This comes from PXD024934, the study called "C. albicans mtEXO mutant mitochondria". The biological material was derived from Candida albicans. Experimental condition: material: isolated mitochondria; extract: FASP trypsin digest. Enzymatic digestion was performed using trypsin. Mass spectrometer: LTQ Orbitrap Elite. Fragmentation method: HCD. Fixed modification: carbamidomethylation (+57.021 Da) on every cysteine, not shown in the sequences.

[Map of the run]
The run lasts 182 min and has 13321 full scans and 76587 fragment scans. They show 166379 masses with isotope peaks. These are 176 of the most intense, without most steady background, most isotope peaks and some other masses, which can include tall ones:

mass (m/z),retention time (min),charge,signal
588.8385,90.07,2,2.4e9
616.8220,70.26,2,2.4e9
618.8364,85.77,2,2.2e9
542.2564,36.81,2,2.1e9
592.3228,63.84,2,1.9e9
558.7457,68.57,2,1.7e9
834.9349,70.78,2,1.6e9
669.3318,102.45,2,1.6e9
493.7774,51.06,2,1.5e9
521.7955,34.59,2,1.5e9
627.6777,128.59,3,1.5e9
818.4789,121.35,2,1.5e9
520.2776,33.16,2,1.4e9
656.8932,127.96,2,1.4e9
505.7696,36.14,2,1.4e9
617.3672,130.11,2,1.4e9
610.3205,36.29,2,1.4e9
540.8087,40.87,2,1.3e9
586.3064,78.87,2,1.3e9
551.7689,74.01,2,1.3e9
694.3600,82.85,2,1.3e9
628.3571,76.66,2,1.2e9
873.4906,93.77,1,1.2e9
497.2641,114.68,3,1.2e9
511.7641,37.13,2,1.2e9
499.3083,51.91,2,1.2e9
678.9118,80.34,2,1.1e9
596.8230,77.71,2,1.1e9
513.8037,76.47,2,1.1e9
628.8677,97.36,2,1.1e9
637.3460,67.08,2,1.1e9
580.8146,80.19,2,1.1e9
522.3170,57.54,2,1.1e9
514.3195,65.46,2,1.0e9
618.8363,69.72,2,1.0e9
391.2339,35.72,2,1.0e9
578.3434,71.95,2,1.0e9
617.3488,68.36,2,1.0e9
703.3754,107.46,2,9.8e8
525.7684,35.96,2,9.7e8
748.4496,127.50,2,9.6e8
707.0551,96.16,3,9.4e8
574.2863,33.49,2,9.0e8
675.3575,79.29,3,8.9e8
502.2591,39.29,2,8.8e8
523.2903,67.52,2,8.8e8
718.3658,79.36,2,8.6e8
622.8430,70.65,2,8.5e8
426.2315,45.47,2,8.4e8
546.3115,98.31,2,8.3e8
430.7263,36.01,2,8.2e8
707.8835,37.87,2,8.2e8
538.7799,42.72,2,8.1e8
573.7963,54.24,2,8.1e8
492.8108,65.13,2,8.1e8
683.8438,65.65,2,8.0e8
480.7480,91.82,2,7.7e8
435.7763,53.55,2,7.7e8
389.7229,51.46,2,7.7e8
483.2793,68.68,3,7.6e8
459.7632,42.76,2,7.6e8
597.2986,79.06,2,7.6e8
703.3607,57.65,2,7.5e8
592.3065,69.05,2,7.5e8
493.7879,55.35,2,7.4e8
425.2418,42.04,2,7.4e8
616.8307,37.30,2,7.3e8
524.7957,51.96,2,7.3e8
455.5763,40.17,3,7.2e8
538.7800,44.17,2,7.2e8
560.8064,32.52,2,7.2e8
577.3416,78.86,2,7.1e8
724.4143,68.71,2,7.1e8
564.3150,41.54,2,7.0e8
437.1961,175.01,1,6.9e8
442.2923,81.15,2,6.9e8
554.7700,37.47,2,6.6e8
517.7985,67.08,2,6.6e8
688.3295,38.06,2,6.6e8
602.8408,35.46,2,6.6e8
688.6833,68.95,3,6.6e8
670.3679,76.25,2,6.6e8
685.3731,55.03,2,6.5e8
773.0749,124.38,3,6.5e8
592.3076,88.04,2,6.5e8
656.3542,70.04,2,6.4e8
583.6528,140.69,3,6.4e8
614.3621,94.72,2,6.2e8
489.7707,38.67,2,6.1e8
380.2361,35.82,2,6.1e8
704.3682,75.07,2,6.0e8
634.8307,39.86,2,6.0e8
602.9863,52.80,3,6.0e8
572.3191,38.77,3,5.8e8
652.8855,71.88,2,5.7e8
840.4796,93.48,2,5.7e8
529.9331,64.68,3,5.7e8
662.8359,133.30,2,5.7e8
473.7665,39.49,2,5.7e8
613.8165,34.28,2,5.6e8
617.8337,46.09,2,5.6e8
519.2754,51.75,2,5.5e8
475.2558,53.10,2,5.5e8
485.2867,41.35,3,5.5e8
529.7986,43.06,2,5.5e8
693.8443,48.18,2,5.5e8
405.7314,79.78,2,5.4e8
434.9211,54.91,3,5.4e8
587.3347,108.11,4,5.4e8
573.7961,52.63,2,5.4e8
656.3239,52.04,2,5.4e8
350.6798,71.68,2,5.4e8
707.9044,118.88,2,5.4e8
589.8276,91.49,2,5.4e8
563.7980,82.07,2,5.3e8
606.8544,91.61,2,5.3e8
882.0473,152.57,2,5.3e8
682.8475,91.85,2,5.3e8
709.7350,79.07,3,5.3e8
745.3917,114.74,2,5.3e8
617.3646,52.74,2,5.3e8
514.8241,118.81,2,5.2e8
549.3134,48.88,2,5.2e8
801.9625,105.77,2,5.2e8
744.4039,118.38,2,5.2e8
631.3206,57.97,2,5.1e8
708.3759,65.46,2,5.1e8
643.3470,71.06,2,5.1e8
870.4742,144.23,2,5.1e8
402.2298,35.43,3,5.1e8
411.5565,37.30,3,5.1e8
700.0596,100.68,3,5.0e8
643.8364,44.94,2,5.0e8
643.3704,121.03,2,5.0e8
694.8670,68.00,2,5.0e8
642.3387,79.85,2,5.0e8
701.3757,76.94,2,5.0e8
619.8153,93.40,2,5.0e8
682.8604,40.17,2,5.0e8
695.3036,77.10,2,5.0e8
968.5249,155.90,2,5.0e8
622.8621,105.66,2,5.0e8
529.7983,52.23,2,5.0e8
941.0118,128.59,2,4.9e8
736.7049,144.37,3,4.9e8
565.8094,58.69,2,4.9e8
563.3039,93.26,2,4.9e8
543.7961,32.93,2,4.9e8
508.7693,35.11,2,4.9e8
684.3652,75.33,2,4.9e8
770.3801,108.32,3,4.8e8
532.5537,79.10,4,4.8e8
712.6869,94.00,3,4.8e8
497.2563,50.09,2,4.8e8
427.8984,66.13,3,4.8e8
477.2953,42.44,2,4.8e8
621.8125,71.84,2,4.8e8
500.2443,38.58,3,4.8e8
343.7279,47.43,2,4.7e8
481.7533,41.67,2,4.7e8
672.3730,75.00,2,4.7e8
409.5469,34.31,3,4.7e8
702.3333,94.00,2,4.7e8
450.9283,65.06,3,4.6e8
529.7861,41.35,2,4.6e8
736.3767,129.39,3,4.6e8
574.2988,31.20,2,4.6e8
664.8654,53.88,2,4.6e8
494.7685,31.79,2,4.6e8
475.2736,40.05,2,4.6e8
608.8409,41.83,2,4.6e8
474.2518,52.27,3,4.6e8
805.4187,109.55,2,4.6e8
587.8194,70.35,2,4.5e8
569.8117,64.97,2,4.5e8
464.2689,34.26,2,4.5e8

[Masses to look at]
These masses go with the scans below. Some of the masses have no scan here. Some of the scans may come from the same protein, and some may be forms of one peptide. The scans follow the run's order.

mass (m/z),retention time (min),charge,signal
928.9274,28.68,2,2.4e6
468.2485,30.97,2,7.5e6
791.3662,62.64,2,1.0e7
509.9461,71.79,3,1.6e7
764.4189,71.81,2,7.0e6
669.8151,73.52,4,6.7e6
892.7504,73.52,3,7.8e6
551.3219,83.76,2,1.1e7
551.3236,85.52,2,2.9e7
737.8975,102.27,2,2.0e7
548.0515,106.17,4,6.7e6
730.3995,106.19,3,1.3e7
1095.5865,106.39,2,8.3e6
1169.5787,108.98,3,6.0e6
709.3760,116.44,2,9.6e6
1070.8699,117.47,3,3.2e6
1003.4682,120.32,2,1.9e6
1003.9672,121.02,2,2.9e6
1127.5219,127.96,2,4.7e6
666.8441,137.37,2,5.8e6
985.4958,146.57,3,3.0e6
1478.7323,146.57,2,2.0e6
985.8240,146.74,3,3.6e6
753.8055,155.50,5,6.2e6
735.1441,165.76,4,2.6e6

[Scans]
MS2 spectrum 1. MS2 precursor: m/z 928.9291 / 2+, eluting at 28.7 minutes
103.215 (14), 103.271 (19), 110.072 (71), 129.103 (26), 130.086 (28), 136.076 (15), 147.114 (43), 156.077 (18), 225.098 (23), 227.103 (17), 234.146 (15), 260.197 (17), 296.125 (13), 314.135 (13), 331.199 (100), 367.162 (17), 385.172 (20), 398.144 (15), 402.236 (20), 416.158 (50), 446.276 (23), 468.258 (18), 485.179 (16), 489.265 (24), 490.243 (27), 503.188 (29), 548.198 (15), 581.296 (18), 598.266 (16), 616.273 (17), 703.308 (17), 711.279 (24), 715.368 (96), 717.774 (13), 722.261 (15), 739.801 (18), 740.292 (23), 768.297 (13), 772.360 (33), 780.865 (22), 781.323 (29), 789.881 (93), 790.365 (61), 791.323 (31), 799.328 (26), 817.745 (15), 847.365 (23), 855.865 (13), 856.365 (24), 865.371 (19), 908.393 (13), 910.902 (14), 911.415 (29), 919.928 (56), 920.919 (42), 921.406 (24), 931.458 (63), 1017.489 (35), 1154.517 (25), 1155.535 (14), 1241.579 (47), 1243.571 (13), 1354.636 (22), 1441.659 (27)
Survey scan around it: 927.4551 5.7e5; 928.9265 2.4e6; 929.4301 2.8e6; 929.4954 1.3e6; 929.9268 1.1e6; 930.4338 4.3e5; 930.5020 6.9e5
Annotated peaks: nothing assigned
What it could be: no confident match

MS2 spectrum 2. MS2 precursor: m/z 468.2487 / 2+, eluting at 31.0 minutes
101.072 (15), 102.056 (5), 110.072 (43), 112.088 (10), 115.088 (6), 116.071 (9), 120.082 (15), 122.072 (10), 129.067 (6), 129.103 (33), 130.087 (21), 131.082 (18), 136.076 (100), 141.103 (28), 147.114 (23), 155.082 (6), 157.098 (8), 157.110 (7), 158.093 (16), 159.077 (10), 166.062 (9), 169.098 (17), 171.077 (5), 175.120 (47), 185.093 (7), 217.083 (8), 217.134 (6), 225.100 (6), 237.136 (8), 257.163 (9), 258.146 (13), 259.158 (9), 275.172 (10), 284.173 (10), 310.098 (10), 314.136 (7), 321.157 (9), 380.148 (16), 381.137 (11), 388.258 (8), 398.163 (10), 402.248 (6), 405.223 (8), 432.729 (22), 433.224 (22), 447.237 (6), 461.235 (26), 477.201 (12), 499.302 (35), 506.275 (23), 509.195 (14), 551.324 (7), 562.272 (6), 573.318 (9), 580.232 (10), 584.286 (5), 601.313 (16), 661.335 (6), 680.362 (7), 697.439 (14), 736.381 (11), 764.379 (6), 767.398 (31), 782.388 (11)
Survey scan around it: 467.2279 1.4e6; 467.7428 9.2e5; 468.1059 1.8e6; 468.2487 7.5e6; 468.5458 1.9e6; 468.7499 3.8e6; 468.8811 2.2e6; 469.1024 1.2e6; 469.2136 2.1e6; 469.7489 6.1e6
Annotated peaks: 147.114 [y1 +K], 275.172 [y2 +Q], 388.258 [y3 +I], 551.324 [y4 +Y], 680.362 [y5 +E], 767.398 [y6 +S], 432.729 [y7²⁺ +P], 169.098 [b2 +AP], 129.103 [y1-H2O], 130.087 [y1-NH3], 257.163 [y2-H2O], 258.146 [y2-NH3], 141.103 [a2], 314.136 [internal PSE], 380.148 [internal SEY], 477.201 [internal PSEY], 101.072 [immonium Q], 102.056 [immonium E], 136.076 [immonium Y]
What it could be: {"APSEYIQK": "firm"}

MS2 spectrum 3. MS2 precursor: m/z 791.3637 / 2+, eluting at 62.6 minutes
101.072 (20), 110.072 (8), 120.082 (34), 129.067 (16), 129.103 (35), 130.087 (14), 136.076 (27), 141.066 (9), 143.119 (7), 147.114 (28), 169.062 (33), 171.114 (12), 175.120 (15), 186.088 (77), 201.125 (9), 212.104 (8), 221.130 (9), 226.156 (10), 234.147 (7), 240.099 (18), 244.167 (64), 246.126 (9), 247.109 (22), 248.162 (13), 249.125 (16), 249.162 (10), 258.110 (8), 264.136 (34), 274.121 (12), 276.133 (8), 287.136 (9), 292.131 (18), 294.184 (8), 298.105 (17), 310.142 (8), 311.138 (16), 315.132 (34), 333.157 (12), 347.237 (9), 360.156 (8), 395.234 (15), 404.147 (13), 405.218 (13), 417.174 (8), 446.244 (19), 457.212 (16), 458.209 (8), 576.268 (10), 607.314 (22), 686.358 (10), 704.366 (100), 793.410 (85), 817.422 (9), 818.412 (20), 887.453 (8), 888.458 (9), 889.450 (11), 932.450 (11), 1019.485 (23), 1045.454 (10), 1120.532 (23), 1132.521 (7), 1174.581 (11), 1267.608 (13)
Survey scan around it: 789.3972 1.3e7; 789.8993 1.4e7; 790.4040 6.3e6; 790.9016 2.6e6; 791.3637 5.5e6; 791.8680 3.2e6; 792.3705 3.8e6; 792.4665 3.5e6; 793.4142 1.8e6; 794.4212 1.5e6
Annotated peaks: 147.114 [y1 +K], 248.162 [y2 +T], 395.234 [y3 +F], 607.314 [y5 +PD], 704.366 [y6 +P], 818.412 [y7 +N], 932.450 [y8 +N], 1019.485 [y9 +S], 1120.532 [y10 +T], 1267.608 [y11 +F], 186.088 [b2 +GQ], 315.132 [b3 +E], 129.103 [y1-H2O], 130.087 [y1-NH3], 686.358 [y6-H2O], 169.062 [b2-NH3], 298.105 [b3-NH3], 287.136 [a3], 212.104 [internal NP], 221.130 [internal FT-CO], 240.099 [internal QE-H2O], 249.125 [internal FT], 258.110 [internal QE], 310.142 [internal PPD], 360.156 [internal PDF], 417.174 [internal TSNN], 457.212 [internal PPDF], 101.072 [immonium Q], 120.082 [immonium F]
What it could be: {"GQEFTSNNPPDFTK": "firm"}

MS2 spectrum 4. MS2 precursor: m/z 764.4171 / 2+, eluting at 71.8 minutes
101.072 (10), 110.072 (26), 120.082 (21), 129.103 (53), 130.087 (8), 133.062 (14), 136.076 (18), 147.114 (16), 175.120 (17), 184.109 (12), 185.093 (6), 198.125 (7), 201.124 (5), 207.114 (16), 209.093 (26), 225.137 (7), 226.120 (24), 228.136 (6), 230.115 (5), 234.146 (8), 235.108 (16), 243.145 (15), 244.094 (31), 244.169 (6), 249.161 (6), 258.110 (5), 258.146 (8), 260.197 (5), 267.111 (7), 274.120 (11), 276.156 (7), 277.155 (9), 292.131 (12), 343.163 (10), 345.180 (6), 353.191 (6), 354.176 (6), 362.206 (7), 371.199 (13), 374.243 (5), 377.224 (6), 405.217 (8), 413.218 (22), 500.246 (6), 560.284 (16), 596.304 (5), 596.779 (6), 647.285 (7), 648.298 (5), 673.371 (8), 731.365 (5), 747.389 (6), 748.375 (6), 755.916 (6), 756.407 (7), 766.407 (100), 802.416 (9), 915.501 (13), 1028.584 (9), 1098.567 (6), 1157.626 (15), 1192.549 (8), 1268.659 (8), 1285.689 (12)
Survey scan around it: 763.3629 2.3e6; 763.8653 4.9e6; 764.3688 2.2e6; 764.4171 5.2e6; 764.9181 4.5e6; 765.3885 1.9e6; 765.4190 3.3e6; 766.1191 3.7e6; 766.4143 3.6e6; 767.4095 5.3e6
Annotated peaks: 147.114 [y1 +K], 276.156 [y2 +E], 413.218 [y3 +H], 560.284 [y4 +F], 673.371 [y5 +I], 802.416 [y6 +E], 915.501 [y7 +L], 1028.584 [y8 +I], 1157.626 [y9 +E], 1285.689 [y10 +Q], 243.145 [b2 +NK], 500.246 [b4 +QE], 129.103 [y1-H2O], 130.087 [y1-NH3], 258.146 [y2-H2O], 1268.659 [y10-NH3], 225.137 [b2-H2O], 226.120 [b2-NH3], 353.191 [b3-H2O], 354.176 [b3-NH3], 596.304 [b5-NH3], 101.072 [immonium Q], 110.072 [immonium H], 120.082 [immonium F]
What it could be: {"NKQEILEIFHEK": "firm"}

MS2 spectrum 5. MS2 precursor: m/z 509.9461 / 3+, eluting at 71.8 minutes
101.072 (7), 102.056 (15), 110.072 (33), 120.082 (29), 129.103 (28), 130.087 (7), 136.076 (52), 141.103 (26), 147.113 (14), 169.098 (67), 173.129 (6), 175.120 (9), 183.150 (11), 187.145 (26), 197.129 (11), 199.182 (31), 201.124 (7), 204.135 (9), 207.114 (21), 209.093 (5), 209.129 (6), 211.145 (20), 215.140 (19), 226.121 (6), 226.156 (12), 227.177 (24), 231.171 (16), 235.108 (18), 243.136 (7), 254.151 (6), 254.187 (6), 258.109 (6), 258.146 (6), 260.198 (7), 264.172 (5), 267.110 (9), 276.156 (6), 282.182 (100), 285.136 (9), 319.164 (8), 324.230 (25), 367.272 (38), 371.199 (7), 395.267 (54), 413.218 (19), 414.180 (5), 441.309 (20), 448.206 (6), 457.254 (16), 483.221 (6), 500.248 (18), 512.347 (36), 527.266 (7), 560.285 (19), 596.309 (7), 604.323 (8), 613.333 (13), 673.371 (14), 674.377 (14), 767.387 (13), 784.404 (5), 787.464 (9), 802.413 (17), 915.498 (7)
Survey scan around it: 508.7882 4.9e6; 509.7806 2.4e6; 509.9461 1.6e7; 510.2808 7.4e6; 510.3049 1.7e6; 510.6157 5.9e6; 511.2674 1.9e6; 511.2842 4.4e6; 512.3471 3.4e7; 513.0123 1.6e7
Same neutral mass as scan 4, in a different charge state and at about the same time. Shared peaks include that scan's b4, y1, y2, y3, y4, y5, y6 and y7.
Annotated peaks: 147.113 [y1 +K], 276.156 [y2 +E], 413.218 [y3 +H], 207.114 [y3²⁺], 560.285 [y4 +F], 673.371 [y5 +I], 802.413 [y6 +E], 915.498 [y7 +L], 500.248 [b4], 613.333 [b5 +I], 129.103 [y1-H2O], 130.087 [y1-NH3], 258.146 [y2-H2O], 784.404 [y6-H2O], 226.121 [b2-NH3], 483.221 [b4-NH3], 596.309 [b5-NH3], 414.180 [internal FHE], 527.266 [internal EIFH], 101.072 [immonium Q], 102.056 [immonium E], 110.072 [immonium H], 120.082 [immonium F]
What it could be: {"NKQEILEIFHEK": "firm"}

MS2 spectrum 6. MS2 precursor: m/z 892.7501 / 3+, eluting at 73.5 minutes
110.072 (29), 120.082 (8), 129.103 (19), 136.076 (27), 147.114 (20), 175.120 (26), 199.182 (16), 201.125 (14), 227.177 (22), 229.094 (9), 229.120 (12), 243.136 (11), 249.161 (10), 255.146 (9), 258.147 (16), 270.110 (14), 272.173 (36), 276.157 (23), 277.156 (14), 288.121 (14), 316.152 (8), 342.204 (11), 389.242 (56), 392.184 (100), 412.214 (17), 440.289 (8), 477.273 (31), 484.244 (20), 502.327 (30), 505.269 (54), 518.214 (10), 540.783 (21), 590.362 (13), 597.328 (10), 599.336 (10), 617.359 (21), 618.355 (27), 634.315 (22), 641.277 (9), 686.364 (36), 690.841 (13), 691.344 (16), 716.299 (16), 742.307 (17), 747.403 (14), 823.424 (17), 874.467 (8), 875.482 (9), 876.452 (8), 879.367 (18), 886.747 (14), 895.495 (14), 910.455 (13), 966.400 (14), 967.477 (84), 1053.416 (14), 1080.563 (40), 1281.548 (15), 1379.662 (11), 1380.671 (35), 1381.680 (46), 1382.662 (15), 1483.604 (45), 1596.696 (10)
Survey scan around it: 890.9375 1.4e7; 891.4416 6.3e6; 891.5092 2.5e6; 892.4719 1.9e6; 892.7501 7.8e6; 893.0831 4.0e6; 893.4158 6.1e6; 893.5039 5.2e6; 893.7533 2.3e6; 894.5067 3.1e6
Annotated peaks: 175.120 [y1 +R], 272.173 [y2 +P], 599.336 [y5 +NNV], 686.364 [y6 +S], 823.424 [y7 +H], 412.214 [y7²⁺], 910.455 [y8 +S], 967.477 [y9 +G], 484.244 [y9²⁺], 1080.563 [y10 +L], 540.783 [y10²⁺], 597.328 [y11²⁺ +I], 716.299 [b6], 879.367 [b7 +Y], 966.400 [b8 +S], 1281.548 [b11 +SLD], 641.277 [b11²⁺], 1483.604 [b13 +SD], 742.307 [b13²⁺], 1596.696 [b14 +I], 255.146 [y2-NH3], 518.214 [b9-H2O²⁺], 886.747 [prec-H2O³⁺], 199.182 [internal IL-CO], 201.125 [internal SL], 227.177 [internal IL], 229.094 [internal NN], 229.120 [internal LD], 258.147 [internal LGS], 316.152 [internal SLD], 342.204 [internal DIL], 110.072 [immonium H], 136.076 [immonium Y]
What it could be: {"NSDRNEYSSLDSDILGSHSNNVPR": "firm"}

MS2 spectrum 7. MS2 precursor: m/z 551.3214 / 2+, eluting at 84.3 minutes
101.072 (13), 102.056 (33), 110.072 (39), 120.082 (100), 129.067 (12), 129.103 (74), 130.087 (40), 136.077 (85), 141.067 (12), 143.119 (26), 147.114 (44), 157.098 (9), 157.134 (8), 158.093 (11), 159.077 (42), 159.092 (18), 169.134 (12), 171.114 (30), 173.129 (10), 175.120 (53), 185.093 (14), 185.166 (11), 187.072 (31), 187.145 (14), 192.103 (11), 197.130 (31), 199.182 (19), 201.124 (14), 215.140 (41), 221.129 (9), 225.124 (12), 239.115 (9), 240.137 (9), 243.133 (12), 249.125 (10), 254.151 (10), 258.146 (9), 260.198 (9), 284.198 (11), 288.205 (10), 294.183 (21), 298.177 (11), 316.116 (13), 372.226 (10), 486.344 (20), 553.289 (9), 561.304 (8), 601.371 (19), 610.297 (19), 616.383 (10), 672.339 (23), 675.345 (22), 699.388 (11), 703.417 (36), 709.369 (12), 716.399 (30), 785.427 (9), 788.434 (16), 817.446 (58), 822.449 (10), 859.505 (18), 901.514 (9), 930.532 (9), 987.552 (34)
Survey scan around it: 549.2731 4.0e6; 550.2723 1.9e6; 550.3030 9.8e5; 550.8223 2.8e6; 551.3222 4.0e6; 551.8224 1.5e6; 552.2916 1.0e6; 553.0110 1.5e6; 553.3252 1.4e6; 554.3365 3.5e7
Annotated peaks: 175.120 [y1 +R], 486.344 [y4 +VIV], 601.371 [y5 +D], 716.399 [y6 +D], 817.446 [y7 +T], 930.532 [y8 +L], 987.552 [y9 +G], 171.114 [b2 +LG], 284.198 [b3 +L], 158.093 [y1-NH3], 143.119 [a2]
What it could be: {"LGLTDDVIVR as its M+1 isotope": "good"}

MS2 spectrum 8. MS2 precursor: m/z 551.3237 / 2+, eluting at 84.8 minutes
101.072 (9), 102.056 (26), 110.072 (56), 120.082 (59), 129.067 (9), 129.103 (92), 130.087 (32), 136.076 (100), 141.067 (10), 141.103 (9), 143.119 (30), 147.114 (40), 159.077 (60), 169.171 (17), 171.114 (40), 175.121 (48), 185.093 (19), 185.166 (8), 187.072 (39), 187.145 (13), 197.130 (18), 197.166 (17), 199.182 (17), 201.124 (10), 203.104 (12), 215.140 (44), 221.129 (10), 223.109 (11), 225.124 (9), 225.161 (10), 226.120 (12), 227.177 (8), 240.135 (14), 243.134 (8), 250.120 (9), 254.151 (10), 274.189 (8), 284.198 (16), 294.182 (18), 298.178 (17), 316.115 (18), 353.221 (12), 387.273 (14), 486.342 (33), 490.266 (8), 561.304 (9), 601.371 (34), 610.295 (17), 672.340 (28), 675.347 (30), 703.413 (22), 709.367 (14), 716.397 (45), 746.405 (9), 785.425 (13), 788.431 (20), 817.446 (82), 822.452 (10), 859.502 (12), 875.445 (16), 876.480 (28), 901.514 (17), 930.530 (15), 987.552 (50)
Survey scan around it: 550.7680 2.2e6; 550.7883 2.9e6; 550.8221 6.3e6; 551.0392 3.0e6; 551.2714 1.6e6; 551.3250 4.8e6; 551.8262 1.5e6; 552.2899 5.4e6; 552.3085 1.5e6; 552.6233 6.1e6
Annotated peaks: 175.121 [y1 +R], 274.189 [y2 +V], 387.273 [y3 +I], 486.342 [y4 +V], 601.371 [y5 +D], 716.397 [y6 +D], 817.446 [y7 +T], 930.530 [y8 +L], 987.552 [y9 +G], 171.114 [b2 +LG], 284.198 [b3 +L], 143.119 [a2]
What it could be: {"LGLTDDVIVR as its M+1 isotope": "good"}

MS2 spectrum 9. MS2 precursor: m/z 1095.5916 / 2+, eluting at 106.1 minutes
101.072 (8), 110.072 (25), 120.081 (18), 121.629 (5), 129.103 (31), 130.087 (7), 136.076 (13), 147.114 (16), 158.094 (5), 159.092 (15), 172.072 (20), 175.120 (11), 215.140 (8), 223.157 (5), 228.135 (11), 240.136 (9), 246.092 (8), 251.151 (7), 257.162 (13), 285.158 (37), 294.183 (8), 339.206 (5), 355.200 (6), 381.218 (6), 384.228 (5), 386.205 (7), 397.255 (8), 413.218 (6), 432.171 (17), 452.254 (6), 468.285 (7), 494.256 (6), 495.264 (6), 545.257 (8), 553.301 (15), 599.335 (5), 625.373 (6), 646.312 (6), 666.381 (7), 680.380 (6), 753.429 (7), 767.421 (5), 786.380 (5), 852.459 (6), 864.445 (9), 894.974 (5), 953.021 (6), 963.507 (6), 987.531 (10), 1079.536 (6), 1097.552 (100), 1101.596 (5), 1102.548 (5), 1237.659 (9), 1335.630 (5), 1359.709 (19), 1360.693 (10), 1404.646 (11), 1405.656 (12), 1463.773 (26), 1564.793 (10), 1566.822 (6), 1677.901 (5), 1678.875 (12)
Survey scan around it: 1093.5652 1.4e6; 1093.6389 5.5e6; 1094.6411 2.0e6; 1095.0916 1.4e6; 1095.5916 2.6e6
Annotated peaks: 147.114 [y1 +K], 397.255 [y3 +HL], 753.429 [y6 +LNE], 987.531 [y8 +SF], 1463.773 [y12], 1677.901 [y14 +LT], 953.021 [y16²⁺ +VQ], 172.072 [b2 +GN], 285.158 [b3 +I], 384.228 [b4 +V], 625.373 [b6 +QL], 129.103 [y1-H2O], 130.087 [y1-NH3], 894.974 [y15-NH3²⁺], 495.264 [b5-NH3], 257.162 [a3], 101.072 [immonium Q], 110.072 [immonium H], 120.081 [immonium F]
What it could be: {"GNIVQLTPEHISFLNEHLK as its M+1 isotope": "firm"}

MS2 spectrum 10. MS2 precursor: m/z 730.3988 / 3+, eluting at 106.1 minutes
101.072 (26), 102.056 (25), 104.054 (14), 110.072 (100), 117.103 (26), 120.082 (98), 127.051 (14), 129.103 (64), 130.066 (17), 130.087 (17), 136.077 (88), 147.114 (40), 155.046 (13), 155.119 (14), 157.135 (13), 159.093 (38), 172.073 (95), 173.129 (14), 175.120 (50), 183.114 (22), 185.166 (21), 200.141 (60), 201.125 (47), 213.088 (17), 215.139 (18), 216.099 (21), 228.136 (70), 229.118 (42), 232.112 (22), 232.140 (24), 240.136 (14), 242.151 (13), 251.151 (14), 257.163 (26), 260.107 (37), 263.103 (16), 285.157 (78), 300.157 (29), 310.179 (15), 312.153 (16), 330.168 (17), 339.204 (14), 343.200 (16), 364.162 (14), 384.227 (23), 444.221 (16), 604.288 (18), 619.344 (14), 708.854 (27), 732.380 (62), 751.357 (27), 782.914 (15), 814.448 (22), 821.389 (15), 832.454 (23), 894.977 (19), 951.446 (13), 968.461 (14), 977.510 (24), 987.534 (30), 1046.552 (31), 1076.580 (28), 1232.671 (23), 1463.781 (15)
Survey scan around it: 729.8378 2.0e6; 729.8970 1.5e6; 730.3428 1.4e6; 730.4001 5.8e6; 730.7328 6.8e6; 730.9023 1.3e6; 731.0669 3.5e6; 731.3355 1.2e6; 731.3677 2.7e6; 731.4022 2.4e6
Annotated peaks: 147.114 [y1 +K], 987.534 [y8], 619.344 [y10²⁺ +HI], 1463.781 [y12 +PE], 782.914 [y13²⁺ +T], 172.073 [b2 +GN], 285.157 [b3 +I], 384.227 [b4 +V], 832.454 [b15²⁺], 129.103 [y1-H2O], 130.087 [y1-NH3], 894.977 [y15-NH3²⁺], 155.046 [b2-NH3], 257.163 [a3], 343.200 [internal QLT], 364.162 [internal PEH], 101.072 [immonium Q], 102.056 [immonium E], 110.072 [immonium H], 120.082 [immonium F]
What it could be: {"GNIVQLTPEHISFLNEHLK": "firm"}

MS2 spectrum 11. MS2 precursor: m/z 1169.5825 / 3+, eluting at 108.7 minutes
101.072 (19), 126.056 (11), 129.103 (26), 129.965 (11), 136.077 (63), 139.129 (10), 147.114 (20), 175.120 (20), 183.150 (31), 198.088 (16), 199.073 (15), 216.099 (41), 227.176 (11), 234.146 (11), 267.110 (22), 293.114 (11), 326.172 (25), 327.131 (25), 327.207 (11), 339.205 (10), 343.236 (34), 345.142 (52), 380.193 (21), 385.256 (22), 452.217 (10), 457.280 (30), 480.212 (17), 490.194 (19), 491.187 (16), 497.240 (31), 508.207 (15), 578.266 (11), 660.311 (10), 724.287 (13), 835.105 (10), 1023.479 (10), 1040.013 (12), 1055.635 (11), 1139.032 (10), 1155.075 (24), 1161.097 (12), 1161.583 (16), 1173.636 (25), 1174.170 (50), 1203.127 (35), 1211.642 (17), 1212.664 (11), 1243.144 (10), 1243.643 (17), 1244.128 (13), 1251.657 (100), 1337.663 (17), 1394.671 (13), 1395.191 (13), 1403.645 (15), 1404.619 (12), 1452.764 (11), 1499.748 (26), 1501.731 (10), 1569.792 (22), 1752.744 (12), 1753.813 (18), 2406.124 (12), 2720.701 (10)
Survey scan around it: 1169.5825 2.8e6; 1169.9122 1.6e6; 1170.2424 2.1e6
Annotated peaks: 147.114 [y1 +K], 343.236 [y3 +PV], 457.280 [y4 +N], 1203.127 [y21²⁺], 1251.657 [y22²⁺ +P], 1499.748 [y27²⁺], 216.099 [b2 +QS], 345.142 [b3 +E], 508.207 [b4 +Y], 129.103 [y1-H2O], 1243.144 [y22-NH3²⁺], 198.088 [b2-H2O], 199.073 [b2-NH3], 327.131 [b3-H2O], 490.194 [b4-H2O], 1139.032 [b20-H2O²⁺], 101.072 [a1], 480.212 [a4], 293.114 [internal EY], 326.172 [internal PID], 327.207 [internal NLV], 497.240 [internal PIDGN], 136.077 [immonium Y], 1243.643 [y22-NH3²⁺ isotope]
What it could be: {"QSEYPIDGNPPPIEEEEQNKGEIENLVNPVK as its M+1 isotope": "fair", "QSEYPIDGN[+0.9840]PPPIEEEEQNKGEIENLVNPVK": "speculative"}

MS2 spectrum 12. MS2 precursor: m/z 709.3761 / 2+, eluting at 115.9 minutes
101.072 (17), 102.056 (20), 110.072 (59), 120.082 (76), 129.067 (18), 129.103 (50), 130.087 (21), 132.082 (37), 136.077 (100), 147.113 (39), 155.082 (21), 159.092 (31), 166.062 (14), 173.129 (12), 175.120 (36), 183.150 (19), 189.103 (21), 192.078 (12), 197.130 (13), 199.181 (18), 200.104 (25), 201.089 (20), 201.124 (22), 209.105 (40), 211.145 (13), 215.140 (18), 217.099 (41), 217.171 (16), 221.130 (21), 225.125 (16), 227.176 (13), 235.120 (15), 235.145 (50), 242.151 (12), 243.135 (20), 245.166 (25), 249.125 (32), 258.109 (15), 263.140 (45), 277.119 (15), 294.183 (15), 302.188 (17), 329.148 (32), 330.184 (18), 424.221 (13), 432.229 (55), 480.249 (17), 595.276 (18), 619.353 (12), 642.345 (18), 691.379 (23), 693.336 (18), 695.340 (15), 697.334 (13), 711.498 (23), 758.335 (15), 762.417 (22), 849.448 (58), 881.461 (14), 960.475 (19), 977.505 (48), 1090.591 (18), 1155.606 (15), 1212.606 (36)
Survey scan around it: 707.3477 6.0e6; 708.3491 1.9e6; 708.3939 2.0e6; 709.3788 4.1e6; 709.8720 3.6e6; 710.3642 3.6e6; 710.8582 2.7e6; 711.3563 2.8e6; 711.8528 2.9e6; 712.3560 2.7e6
Annotated peaks: 147.113 [y1 +K], 424.221 [y3 +NY], 1155.606 [y9], 263.140 [b2 +VY], 129.103 [y1-H2O], 130.087 [y1-NH3], 977.505 [b8-NH3], 235.145 [a2], 136.077 [immonium Y]
What it could be: {"VYLLDNYLNYK": "good"}
Further peaks fit a co-eluting peptide: AGAELQSATSAAVSR/2 at m/z 709.87, with 129.067 [b2], 175.120 [y1], 200.104 [b3], 329.148 [b4], 849.448 [y9], 1090.591 [y11]

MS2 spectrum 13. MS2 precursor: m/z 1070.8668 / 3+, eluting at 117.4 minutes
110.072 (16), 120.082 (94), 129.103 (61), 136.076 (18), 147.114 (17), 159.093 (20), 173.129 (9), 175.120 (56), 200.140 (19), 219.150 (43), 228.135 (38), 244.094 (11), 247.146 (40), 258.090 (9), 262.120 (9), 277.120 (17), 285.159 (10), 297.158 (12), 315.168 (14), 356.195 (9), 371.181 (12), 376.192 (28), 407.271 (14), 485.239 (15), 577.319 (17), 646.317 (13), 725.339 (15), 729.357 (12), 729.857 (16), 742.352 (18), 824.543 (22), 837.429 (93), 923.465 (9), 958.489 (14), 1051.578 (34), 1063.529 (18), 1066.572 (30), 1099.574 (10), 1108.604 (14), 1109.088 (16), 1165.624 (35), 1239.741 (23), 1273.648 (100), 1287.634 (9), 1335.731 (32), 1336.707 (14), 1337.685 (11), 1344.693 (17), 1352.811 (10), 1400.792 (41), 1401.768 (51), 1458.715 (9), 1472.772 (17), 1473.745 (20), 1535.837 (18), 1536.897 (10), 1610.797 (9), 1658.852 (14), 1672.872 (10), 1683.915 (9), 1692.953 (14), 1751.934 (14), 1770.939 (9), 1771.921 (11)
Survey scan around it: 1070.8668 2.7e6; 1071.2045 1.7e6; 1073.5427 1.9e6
Annotated peaks: 175.120 [y1 +R], 577.319 [y5], 837.429 [y7 +PY], 1066.572 [y9 +TK], 1165.624 [y10 +V], 1335.731 [y12 +GL], 1535.837 [y14 +SI], 1051.578 [y19²⁺], 1109.088 [y20²⁺ +N[+0.9840]], 1287.634 [y23²⁺ +NEN], 247.146 [b2 +VF], 376.192 [b3 +E], 219.150 [a2], 110.072 [immonium H], 120.082 [immonium F], 136.076 [immonium Y]
What it could be: {"VFEFNNENN[+0.9840]PNAHFSIGLVTKPYPSAFR": "speculative", "VFEFNNEN[+0.9840]NPNAHFSIGLVTKPYPSAFR": "speculative", "VFEFNN[+0.9840]ENNPNAHFSIGLVTKPYPSAFR": "speculative", "VFEFN[+0.9840]NENNPNAHFSIGLVTKPYPSAFR": "speculative"}

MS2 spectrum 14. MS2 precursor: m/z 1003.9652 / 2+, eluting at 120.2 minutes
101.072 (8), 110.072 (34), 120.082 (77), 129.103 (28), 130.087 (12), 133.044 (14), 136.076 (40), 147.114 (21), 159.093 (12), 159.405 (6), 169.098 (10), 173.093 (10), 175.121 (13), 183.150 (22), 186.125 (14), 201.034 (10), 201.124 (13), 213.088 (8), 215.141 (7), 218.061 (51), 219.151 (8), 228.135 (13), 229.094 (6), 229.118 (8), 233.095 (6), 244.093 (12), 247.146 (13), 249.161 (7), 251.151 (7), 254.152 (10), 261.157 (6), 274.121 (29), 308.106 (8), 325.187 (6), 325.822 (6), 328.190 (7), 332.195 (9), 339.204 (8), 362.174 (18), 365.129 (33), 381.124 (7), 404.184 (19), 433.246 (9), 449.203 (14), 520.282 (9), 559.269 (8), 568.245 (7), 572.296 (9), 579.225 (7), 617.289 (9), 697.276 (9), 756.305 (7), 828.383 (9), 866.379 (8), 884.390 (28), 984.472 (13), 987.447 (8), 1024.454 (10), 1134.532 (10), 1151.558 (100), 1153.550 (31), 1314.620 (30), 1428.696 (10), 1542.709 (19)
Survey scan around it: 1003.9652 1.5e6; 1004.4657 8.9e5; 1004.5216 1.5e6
Annotated peaks: 147.114 [y1 +K], 332.195 [y3 +NA], 433.246 [y4 +T], 520.282 [y5 +S], 884.390 [y8 +GCF], 1151.558 [y11 +PAV], 1314.620 [y12 +Y], 218.061 [b2 +GC], 365.129 [b3 +F], 579.225 [b5 +VD], 129.103 [y1-H2O], 130.087 [y1-NH3], 201.124 [y2-NH3], 866.379 [y8-H2O], 1134.532 [y11-NH3], 169.098 [internal PA], 219.151 [internal FV-CO], 228.135 [internal AVG], 229.118 [internal DL], 247.146 [internal FV], 308.106 [internal CF], 325.187 [internal PAVG], 328.190 [internal VDL], 362.174 [internal FVD], 120.082 [immonium F], 133.044 [immonium C(cam)], 136.076 [immonium Y]
What it could be: {"GCFVDLYPAVGCFSTNAK as its M+1 isotope": "firm"}

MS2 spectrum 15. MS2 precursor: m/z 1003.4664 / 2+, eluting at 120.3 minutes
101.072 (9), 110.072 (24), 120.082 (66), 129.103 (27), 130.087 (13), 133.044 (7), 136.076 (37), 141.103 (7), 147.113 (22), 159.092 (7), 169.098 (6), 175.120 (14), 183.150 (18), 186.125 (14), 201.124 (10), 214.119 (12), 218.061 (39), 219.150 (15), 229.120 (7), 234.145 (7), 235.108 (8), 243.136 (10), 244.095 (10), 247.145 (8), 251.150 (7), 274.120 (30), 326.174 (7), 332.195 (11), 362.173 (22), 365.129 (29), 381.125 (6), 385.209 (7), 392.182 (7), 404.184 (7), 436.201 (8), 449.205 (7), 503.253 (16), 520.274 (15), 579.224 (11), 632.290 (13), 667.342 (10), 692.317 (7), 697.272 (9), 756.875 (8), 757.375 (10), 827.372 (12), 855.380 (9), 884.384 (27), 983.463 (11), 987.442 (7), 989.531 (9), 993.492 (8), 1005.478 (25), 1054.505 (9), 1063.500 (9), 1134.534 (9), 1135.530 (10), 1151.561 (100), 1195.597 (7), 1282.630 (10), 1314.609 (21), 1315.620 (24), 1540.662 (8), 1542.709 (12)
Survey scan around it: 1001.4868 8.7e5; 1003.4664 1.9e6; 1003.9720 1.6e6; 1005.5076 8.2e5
Annotated peaks: 147.113 [y1 +K], 332.195 [y3 +NA], 520.274 [y5 +ST], 667.342 [y6 +F], 827.372 [y7 +C], 884.384 [y8 +G], 983.463 [y9 +V], 1054.505 [y10 +A], 1151.561 [y11 +P], 1314.609 [y12 +Y], 1542.709 [y14 +DL], 218.061 [b2 +GC], 365.129 [b3 +F], 579.224 [b5 +VD], 692.317 [b6 +L], 855.380 [b7 +Y], 129.103 [y1-H2O], 130.087 [y1-NH3], 201.124 [y2-NH3], 503.253 [y5-NH3], 1134.534 [y11-NH3], 141.103 [internal PA-CO], 169.098 [internal PA], 219.150 [internal FV-CO], 229.120 [internal DL], 235.108 [internal FS], 247.145 [internal FV], 362.173 [internal FVD], 392.182 [internal DLY], 632.290 [internal PAVGCF], 120.082 [immonium F], 133.044 [immonium C(cam)], 136.076 [immonium Y], 1135.530 [y11-NH3 isotope], 1315.620 [y12 isotope]
What it could be: {"GCFVDLYPAVGCFSTNAK": "firm"}

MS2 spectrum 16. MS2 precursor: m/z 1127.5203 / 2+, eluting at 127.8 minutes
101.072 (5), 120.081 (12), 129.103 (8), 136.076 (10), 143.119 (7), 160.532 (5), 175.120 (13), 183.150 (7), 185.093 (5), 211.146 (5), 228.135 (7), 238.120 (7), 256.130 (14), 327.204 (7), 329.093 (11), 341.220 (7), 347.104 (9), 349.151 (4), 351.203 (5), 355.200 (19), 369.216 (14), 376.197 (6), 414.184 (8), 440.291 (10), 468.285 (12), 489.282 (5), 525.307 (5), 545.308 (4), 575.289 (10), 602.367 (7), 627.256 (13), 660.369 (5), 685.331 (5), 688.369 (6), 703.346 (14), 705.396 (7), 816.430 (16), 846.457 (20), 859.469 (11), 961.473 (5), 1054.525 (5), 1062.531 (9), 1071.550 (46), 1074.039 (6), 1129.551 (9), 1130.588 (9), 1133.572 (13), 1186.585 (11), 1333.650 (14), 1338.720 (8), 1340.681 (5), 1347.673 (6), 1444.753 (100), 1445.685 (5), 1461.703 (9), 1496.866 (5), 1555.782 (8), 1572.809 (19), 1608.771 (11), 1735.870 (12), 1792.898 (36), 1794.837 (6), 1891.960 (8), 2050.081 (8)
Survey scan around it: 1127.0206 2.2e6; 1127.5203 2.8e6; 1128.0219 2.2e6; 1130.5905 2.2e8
Annotated peaks: 175.120 [y1 +R], 376.197 [y3 +NS], 489.282 [y4 +L], 602.367 [y5 +L], 859.469 [y7 +QE], 1071.550 [y9 +PD], 1186.585 [y10 +D], 1333.650 [y11 +F], 1461.703 [y12 +Q], 1608.771 [y13 +F], 347.104 [b3 +ECG], 1054.525 [y9-NH3], 329.093 [b3-H2O], 627.256 [b6-H2O], 341.220 [internal LLN], 101.072 [immonium Q], 120.081 [immonium F]
What it could be: {"ECGINAFQFDPDQELLNSR as its M+1 isotope": "good"}

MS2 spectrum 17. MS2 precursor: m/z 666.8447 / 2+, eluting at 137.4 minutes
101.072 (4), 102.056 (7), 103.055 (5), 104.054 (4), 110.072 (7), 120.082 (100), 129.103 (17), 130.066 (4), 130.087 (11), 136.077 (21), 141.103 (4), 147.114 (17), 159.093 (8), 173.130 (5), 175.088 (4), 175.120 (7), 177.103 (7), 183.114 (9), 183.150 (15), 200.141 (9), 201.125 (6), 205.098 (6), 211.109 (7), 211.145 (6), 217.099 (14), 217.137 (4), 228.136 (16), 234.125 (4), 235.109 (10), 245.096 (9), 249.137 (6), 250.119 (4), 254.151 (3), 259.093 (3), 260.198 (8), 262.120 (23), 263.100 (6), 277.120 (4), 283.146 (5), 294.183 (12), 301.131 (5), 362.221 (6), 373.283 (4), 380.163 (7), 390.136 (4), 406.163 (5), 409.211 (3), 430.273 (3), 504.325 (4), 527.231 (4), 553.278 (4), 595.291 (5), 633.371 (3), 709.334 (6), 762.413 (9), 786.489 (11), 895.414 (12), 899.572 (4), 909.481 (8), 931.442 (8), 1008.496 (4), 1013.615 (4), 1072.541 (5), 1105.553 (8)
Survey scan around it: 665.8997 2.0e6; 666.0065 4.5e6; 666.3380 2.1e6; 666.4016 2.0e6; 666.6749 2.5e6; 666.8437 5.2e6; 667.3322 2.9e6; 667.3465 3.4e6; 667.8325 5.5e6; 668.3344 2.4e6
Annotated peaks: 147.114 [y1 +K], 294.183 [y2 +F], 409.211 [y3 +D], 595.291 [y4 +W], 709.334 [y5 +N], 895.414 [y6 +W], 1008.496 [y7 +L], 1105.553 [y8 +P], 553.278 [y8²⁺], 228.136 [b2 +IN], 129.103 [y1-H2O], 130.087 [y1-NH3], 211.109 [b2-NH3], 200.141 [a2], 120.082 [immonium F], 159.093 [immonium W]
What it could be: {"INPLWNWDFK": "firm"}
Further peaks fit a co-eluting peptide: FNYFEEMLLK/2 at m/z 667.33, with 260.198 [y2], 262.120 [b2], 373.283 [y3], 504.325 [y4], 633.371 [y5], 762.413 [y6], 909.481 [y7], 1072.541 [y8]

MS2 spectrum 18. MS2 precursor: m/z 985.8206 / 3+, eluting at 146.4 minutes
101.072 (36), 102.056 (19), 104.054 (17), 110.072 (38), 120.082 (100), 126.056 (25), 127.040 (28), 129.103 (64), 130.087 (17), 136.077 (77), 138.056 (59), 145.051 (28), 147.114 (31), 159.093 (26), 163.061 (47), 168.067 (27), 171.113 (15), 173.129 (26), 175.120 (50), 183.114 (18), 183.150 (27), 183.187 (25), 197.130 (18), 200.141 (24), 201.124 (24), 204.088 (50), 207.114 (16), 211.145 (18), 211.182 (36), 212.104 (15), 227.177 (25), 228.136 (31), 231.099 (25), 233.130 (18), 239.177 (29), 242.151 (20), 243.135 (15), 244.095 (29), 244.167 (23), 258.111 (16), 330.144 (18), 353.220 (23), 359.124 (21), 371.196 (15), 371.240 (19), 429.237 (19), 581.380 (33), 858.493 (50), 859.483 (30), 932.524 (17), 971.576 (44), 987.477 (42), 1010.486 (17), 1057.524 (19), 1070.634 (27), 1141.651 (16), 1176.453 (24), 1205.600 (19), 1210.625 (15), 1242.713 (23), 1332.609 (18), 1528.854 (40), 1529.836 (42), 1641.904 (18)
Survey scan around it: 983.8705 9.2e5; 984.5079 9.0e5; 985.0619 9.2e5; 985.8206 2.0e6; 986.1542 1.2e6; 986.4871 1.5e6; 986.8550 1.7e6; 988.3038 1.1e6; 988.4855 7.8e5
Annotated peaks: 175.120 [y1 +R], 371.240 [y3 +PV], 581.380 [y5 +PL], 858.493 [y7 +NY], 971.576 [y8 +L], 1070.634 [y9 +V], 1141.651 [y10 +A], 1242.713 [y11 +T], 231.099 [b2 +TE], 1176.453 [b10-NH3], 102.056 [immonium E], 104.054 [immonium M], 120.082 [immonium F], 136.077 [immonium Y]
What it could be: {"TELNFNNNDMPYSTATAVLNYPLPVR as its M+1 isotope": "tentative", "TELNFNNN[+0.9840]DMPYSTATAVLNYPLPVR": "speculative", "TELNFN[+0.9840]NNDMPYSTATAVLNYPLPVR": "speculative", "TELNFNN[+0.9840]NDMPYSTATAVLNYPLPVR": "speculative"}

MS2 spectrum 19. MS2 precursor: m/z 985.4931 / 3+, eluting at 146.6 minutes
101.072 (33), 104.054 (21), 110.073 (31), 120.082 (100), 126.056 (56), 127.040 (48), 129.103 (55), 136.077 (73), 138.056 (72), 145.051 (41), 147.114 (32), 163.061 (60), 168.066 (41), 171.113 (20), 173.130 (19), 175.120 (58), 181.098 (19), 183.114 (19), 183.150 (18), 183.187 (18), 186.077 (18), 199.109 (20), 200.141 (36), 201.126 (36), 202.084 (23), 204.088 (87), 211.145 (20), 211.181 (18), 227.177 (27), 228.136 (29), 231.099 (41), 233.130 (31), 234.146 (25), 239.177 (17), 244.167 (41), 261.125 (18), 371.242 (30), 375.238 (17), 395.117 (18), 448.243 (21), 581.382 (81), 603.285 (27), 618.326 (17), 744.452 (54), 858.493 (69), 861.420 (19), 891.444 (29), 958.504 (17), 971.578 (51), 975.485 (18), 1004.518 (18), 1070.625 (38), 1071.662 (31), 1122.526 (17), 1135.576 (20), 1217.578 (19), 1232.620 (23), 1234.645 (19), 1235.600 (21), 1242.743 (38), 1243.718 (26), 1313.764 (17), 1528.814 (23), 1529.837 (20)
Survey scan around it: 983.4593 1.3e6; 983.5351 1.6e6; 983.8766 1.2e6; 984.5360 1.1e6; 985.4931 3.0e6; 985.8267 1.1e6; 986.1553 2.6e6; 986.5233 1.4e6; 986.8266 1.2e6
Annotated peaks: 175.120 [y1 +R], 371.242 [y3 +PV], 581.382 [y5 +PL], 744.452 [y6 +Y], 858.493 [y7 +N], 971.578 [y8 +L], 1070.625 [y9 +V], 1242.743 [y11 +TA], 1313.764 [y12 +A], 1004.518 [y18²⁺], 231.099 [b2 +TE], 104.054 [immonium M], 120.082 [immonium F], 136.077 [immonium Y]
What it could be: {"TELNFNNNDMPYSTATAVLNYPLPVR": "good"}
Further peaks fit a co-eluting peptide: VLSHLYSSAFQGYSLALPTLGTTESVENLENQDSLR/4 at m/z 985.75, with 375.238 [y3], 618.326 [y5], 958.504 [b9], 1217.578 [y10]

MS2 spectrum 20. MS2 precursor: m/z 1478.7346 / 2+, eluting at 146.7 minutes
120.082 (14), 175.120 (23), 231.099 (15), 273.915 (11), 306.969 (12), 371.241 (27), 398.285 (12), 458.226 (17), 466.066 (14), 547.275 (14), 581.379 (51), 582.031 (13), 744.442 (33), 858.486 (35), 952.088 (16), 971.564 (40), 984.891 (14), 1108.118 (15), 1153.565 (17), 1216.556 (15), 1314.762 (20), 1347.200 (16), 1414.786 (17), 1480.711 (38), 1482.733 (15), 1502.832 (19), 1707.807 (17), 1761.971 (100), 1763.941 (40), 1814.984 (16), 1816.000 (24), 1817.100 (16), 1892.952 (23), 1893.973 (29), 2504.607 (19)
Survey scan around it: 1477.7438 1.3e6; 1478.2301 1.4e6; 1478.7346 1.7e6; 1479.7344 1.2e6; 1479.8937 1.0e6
Annotated peaks: 175.120 [y1 +R], 371.241 [y3 +PV], 581.379 [y5 +PL], 744.442 [y6 +Y], 858.486 [y7 +N], 971.564 [y8 +L], 1761.971 [y16], 231.099 [b2 +TE], 458.226 [b4 +LN], 120.082 [immonium F]
What it could be: {"TELNFNNNDMPYSTATAVLNYPLPVR as its M+2 isotope": "good"}

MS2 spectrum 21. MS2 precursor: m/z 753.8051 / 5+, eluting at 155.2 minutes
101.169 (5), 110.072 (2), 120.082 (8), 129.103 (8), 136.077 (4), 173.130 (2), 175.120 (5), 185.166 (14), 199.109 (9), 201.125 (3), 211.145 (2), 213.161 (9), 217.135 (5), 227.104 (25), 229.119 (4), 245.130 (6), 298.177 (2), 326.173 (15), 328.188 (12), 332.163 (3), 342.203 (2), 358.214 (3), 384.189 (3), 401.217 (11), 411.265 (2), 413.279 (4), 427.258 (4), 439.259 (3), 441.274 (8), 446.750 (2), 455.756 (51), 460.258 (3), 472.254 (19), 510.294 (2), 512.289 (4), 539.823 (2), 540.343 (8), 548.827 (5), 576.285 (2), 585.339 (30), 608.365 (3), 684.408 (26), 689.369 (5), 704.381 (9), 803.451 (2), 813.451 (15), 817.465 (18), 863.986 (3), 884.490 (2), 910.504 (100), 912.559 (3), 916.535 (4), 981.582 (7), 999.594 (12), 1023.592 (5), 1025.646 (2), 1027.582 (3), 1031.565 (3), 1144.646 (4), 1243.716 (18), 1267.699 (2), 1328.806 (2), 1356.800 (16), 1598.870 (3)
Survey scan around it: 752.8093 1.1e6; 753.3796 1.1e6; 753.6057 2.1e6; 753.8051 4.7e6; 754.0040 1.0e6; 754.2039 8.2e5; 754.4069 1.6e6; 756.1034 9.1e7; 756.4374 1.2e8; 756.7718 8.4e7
Annotated peaks: nothing assigned
What it could be: unknown

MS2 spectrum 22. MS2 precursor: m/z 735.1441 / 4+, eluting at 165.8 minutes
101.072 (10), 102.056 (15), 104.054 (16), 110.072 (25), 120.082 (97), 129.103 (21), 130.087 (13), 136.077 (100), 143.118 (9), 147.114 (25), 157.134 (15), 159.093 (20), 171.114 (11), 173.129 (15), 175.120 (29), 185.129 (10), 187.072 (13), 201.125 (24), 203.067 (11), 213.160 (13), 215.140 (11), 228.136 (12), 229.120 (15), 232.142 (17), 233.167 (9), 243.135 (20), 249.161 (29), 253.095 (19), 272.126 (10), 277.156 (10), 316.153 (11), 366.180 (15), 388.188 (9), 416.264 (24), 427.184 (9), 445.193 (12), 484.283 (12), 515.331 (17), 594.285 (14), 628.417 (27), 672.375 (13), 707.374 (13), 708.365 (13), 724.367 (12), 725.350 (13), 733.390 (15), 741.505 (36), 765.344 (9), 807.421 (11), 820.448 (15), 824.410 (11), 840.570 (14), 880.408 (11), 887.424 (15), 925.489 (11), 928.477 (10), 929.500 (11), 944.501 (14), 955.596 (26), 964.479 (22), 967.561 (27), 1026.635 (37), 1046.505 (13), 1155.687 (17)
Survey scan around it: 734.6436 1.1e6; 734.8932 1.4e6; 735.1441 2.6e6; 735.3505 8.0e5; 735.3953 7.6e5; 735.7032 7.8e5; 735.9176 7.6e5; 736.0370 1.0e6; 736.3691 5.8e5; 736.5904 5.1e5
Annotated peaks: 147.114 [y1 +K], 928.477 [y15²⁺], 253.095 [b2 +DH], 366.180 [b3 +L], 594.285 [b5 +ID], 707.374 [b6 +L], 820.448 [b7 +I], 129.103 [y1-H2O], 130.087 [y1-NH3], 101.072 [immonium Q], 102.056 [immonium E], 110.072 [immonium H], 120.082 [immonium F], 136.077 [immonium Y]
What it could be: {"DHLIDLIFLDTLYHFPQTHELVQK as its M+2 isotope": "fair"}

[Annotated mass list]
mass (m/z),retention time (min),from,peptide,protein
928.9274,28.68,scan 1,not assigned,-
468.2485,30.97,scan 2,APSEYIQK,Sulfurtransferase (A0A1D8PIJ8)
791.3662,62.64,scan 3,GQEFTSNNPPDFTK,B30.2/SPRY domain-containing protein (A0A1D8PRG7)
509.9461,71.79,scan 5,NKQEILEIFHEK,Sulfurtransferase (A0A1D8PIJ8)
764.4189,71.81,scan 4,NKQEILEIFHEK,Sulfurtransferase (A0A1D8PIJ8)
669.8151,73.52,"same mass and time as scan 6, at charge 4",NSDRNEYSSLDSDILGSHSNNVPR,B30.2/SPRY domain-containing protein (A0A1D8PRG7)
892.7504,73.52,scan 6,NSDRNEYSSLDSDILGSHSNNVPR,B30.2/SPRY domain-containing protein (A0A1D8PRG7)
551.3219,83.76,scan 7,LGLTDDVIVR as its M+1 isotope,Mitochondrial 37S ribosomal protein MRPS28 (A0A1D8PRY0)
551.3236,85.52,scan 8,LGLTDDVIVR as its M+1 isotope,Mitochondrial 37S ribosomal protein MRPS28 (A0A1D8PRY0)
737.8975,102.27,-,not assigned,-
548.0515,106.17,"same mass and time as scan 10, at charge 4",GNIVQLTPEHISFLNEHLK,MET16
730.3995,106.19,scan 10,GNIVQLTPEHISFLNEHLK,MET16
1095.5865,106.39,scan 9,GNIVQLTPEHISFLNEHLK as its M+1 isotope,MET16
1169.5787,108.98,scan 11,QSEYPIDGNPPPIEEEEQNKGEIENLVNPVK as its M+1 isotope (uncertain),Sulfurtransferase (A0A1D8PIJ8)
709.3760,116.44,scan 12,VYLLDNYLNYK,Sulfurtransferase (A0A1D8PIJ8)
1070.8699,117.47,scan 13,VFEFNNENN[+0.9840]PNAHFSIGLVTKPYPSAFR (uncertain),B30.2/SPRY domain-containing protein (A0A1D8PRG7)
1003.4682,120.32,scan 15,GCFVDLYPAVGCFSTNAK,B30.2/SPRY domain-containing protein (A0A1D8PRG7)
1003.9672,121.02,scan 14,GCFVDLYPAVGCFSTNAK as its M+1 isotope,B30.2/SPRY domain-containing protein (A0A1D8PRG7)
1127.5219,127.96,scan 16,ECGINAFQFDPDQELLNSR as its M+1 isotope,B30.2/SPRY domain-containing protein (A0A1D8PRG7)
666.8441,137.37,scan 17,INPLWNWDFK,MET16
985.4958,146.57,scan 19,TELNFNNNDMPYSTATAVLNYPLPVR,B30.2/SPRY domain-containing protein (A0A1D8PRG7)
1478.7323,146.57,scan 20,TELNFNNNDMPYSTATAVLNYPLPVR as its M+2 isotope,B30.2/SPRY domain-containing protein (A0A1D8PRG7)
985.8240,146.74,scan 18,TELNFNNNDMPYSTATAVLNYPLPVR as its M+1 isotope (uncertain),"B30.2/SPRY domain-containing protein (A0A1D8PRG7), if the peptide is right"
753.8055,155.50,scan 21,not assigned,-
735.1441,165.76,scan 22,DHLIDLIFLDTLYHFPQTHELVQK as its M+2 isotope (uncertain),"MET16, if the peptide is right"

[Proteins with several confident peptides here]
- Scans 2, 4, 5, 11 and 12: 4 peptides of Sulfurtransferase (CAALFM_C209960WA, A0A1D8PIJ8). These scans cover residues 122-163, 248-259 and 326-333 of its 335 residues.
- Scans 3, 6, 13, 14, 15, 16, 19 and 20: 6 peptides of B30.2/SPRY domain-containing protein (CAALFM_C703890CA, A0A1D8PRG7). These scans cover residues 34-57, 89-102, 118-136, 143-168, 182-209 and 286-303 of its 676 residues. Scan 18 may belong here too.
- Scans 9, 10 and 17: 2 peptides of phosphoadenylyl-sulfate reductase (thioredoxin) (MET16, Q5A0Z0). These scans cover residues 2-20 and 177-186 of its 252 residues. Scan 22 may belong here too.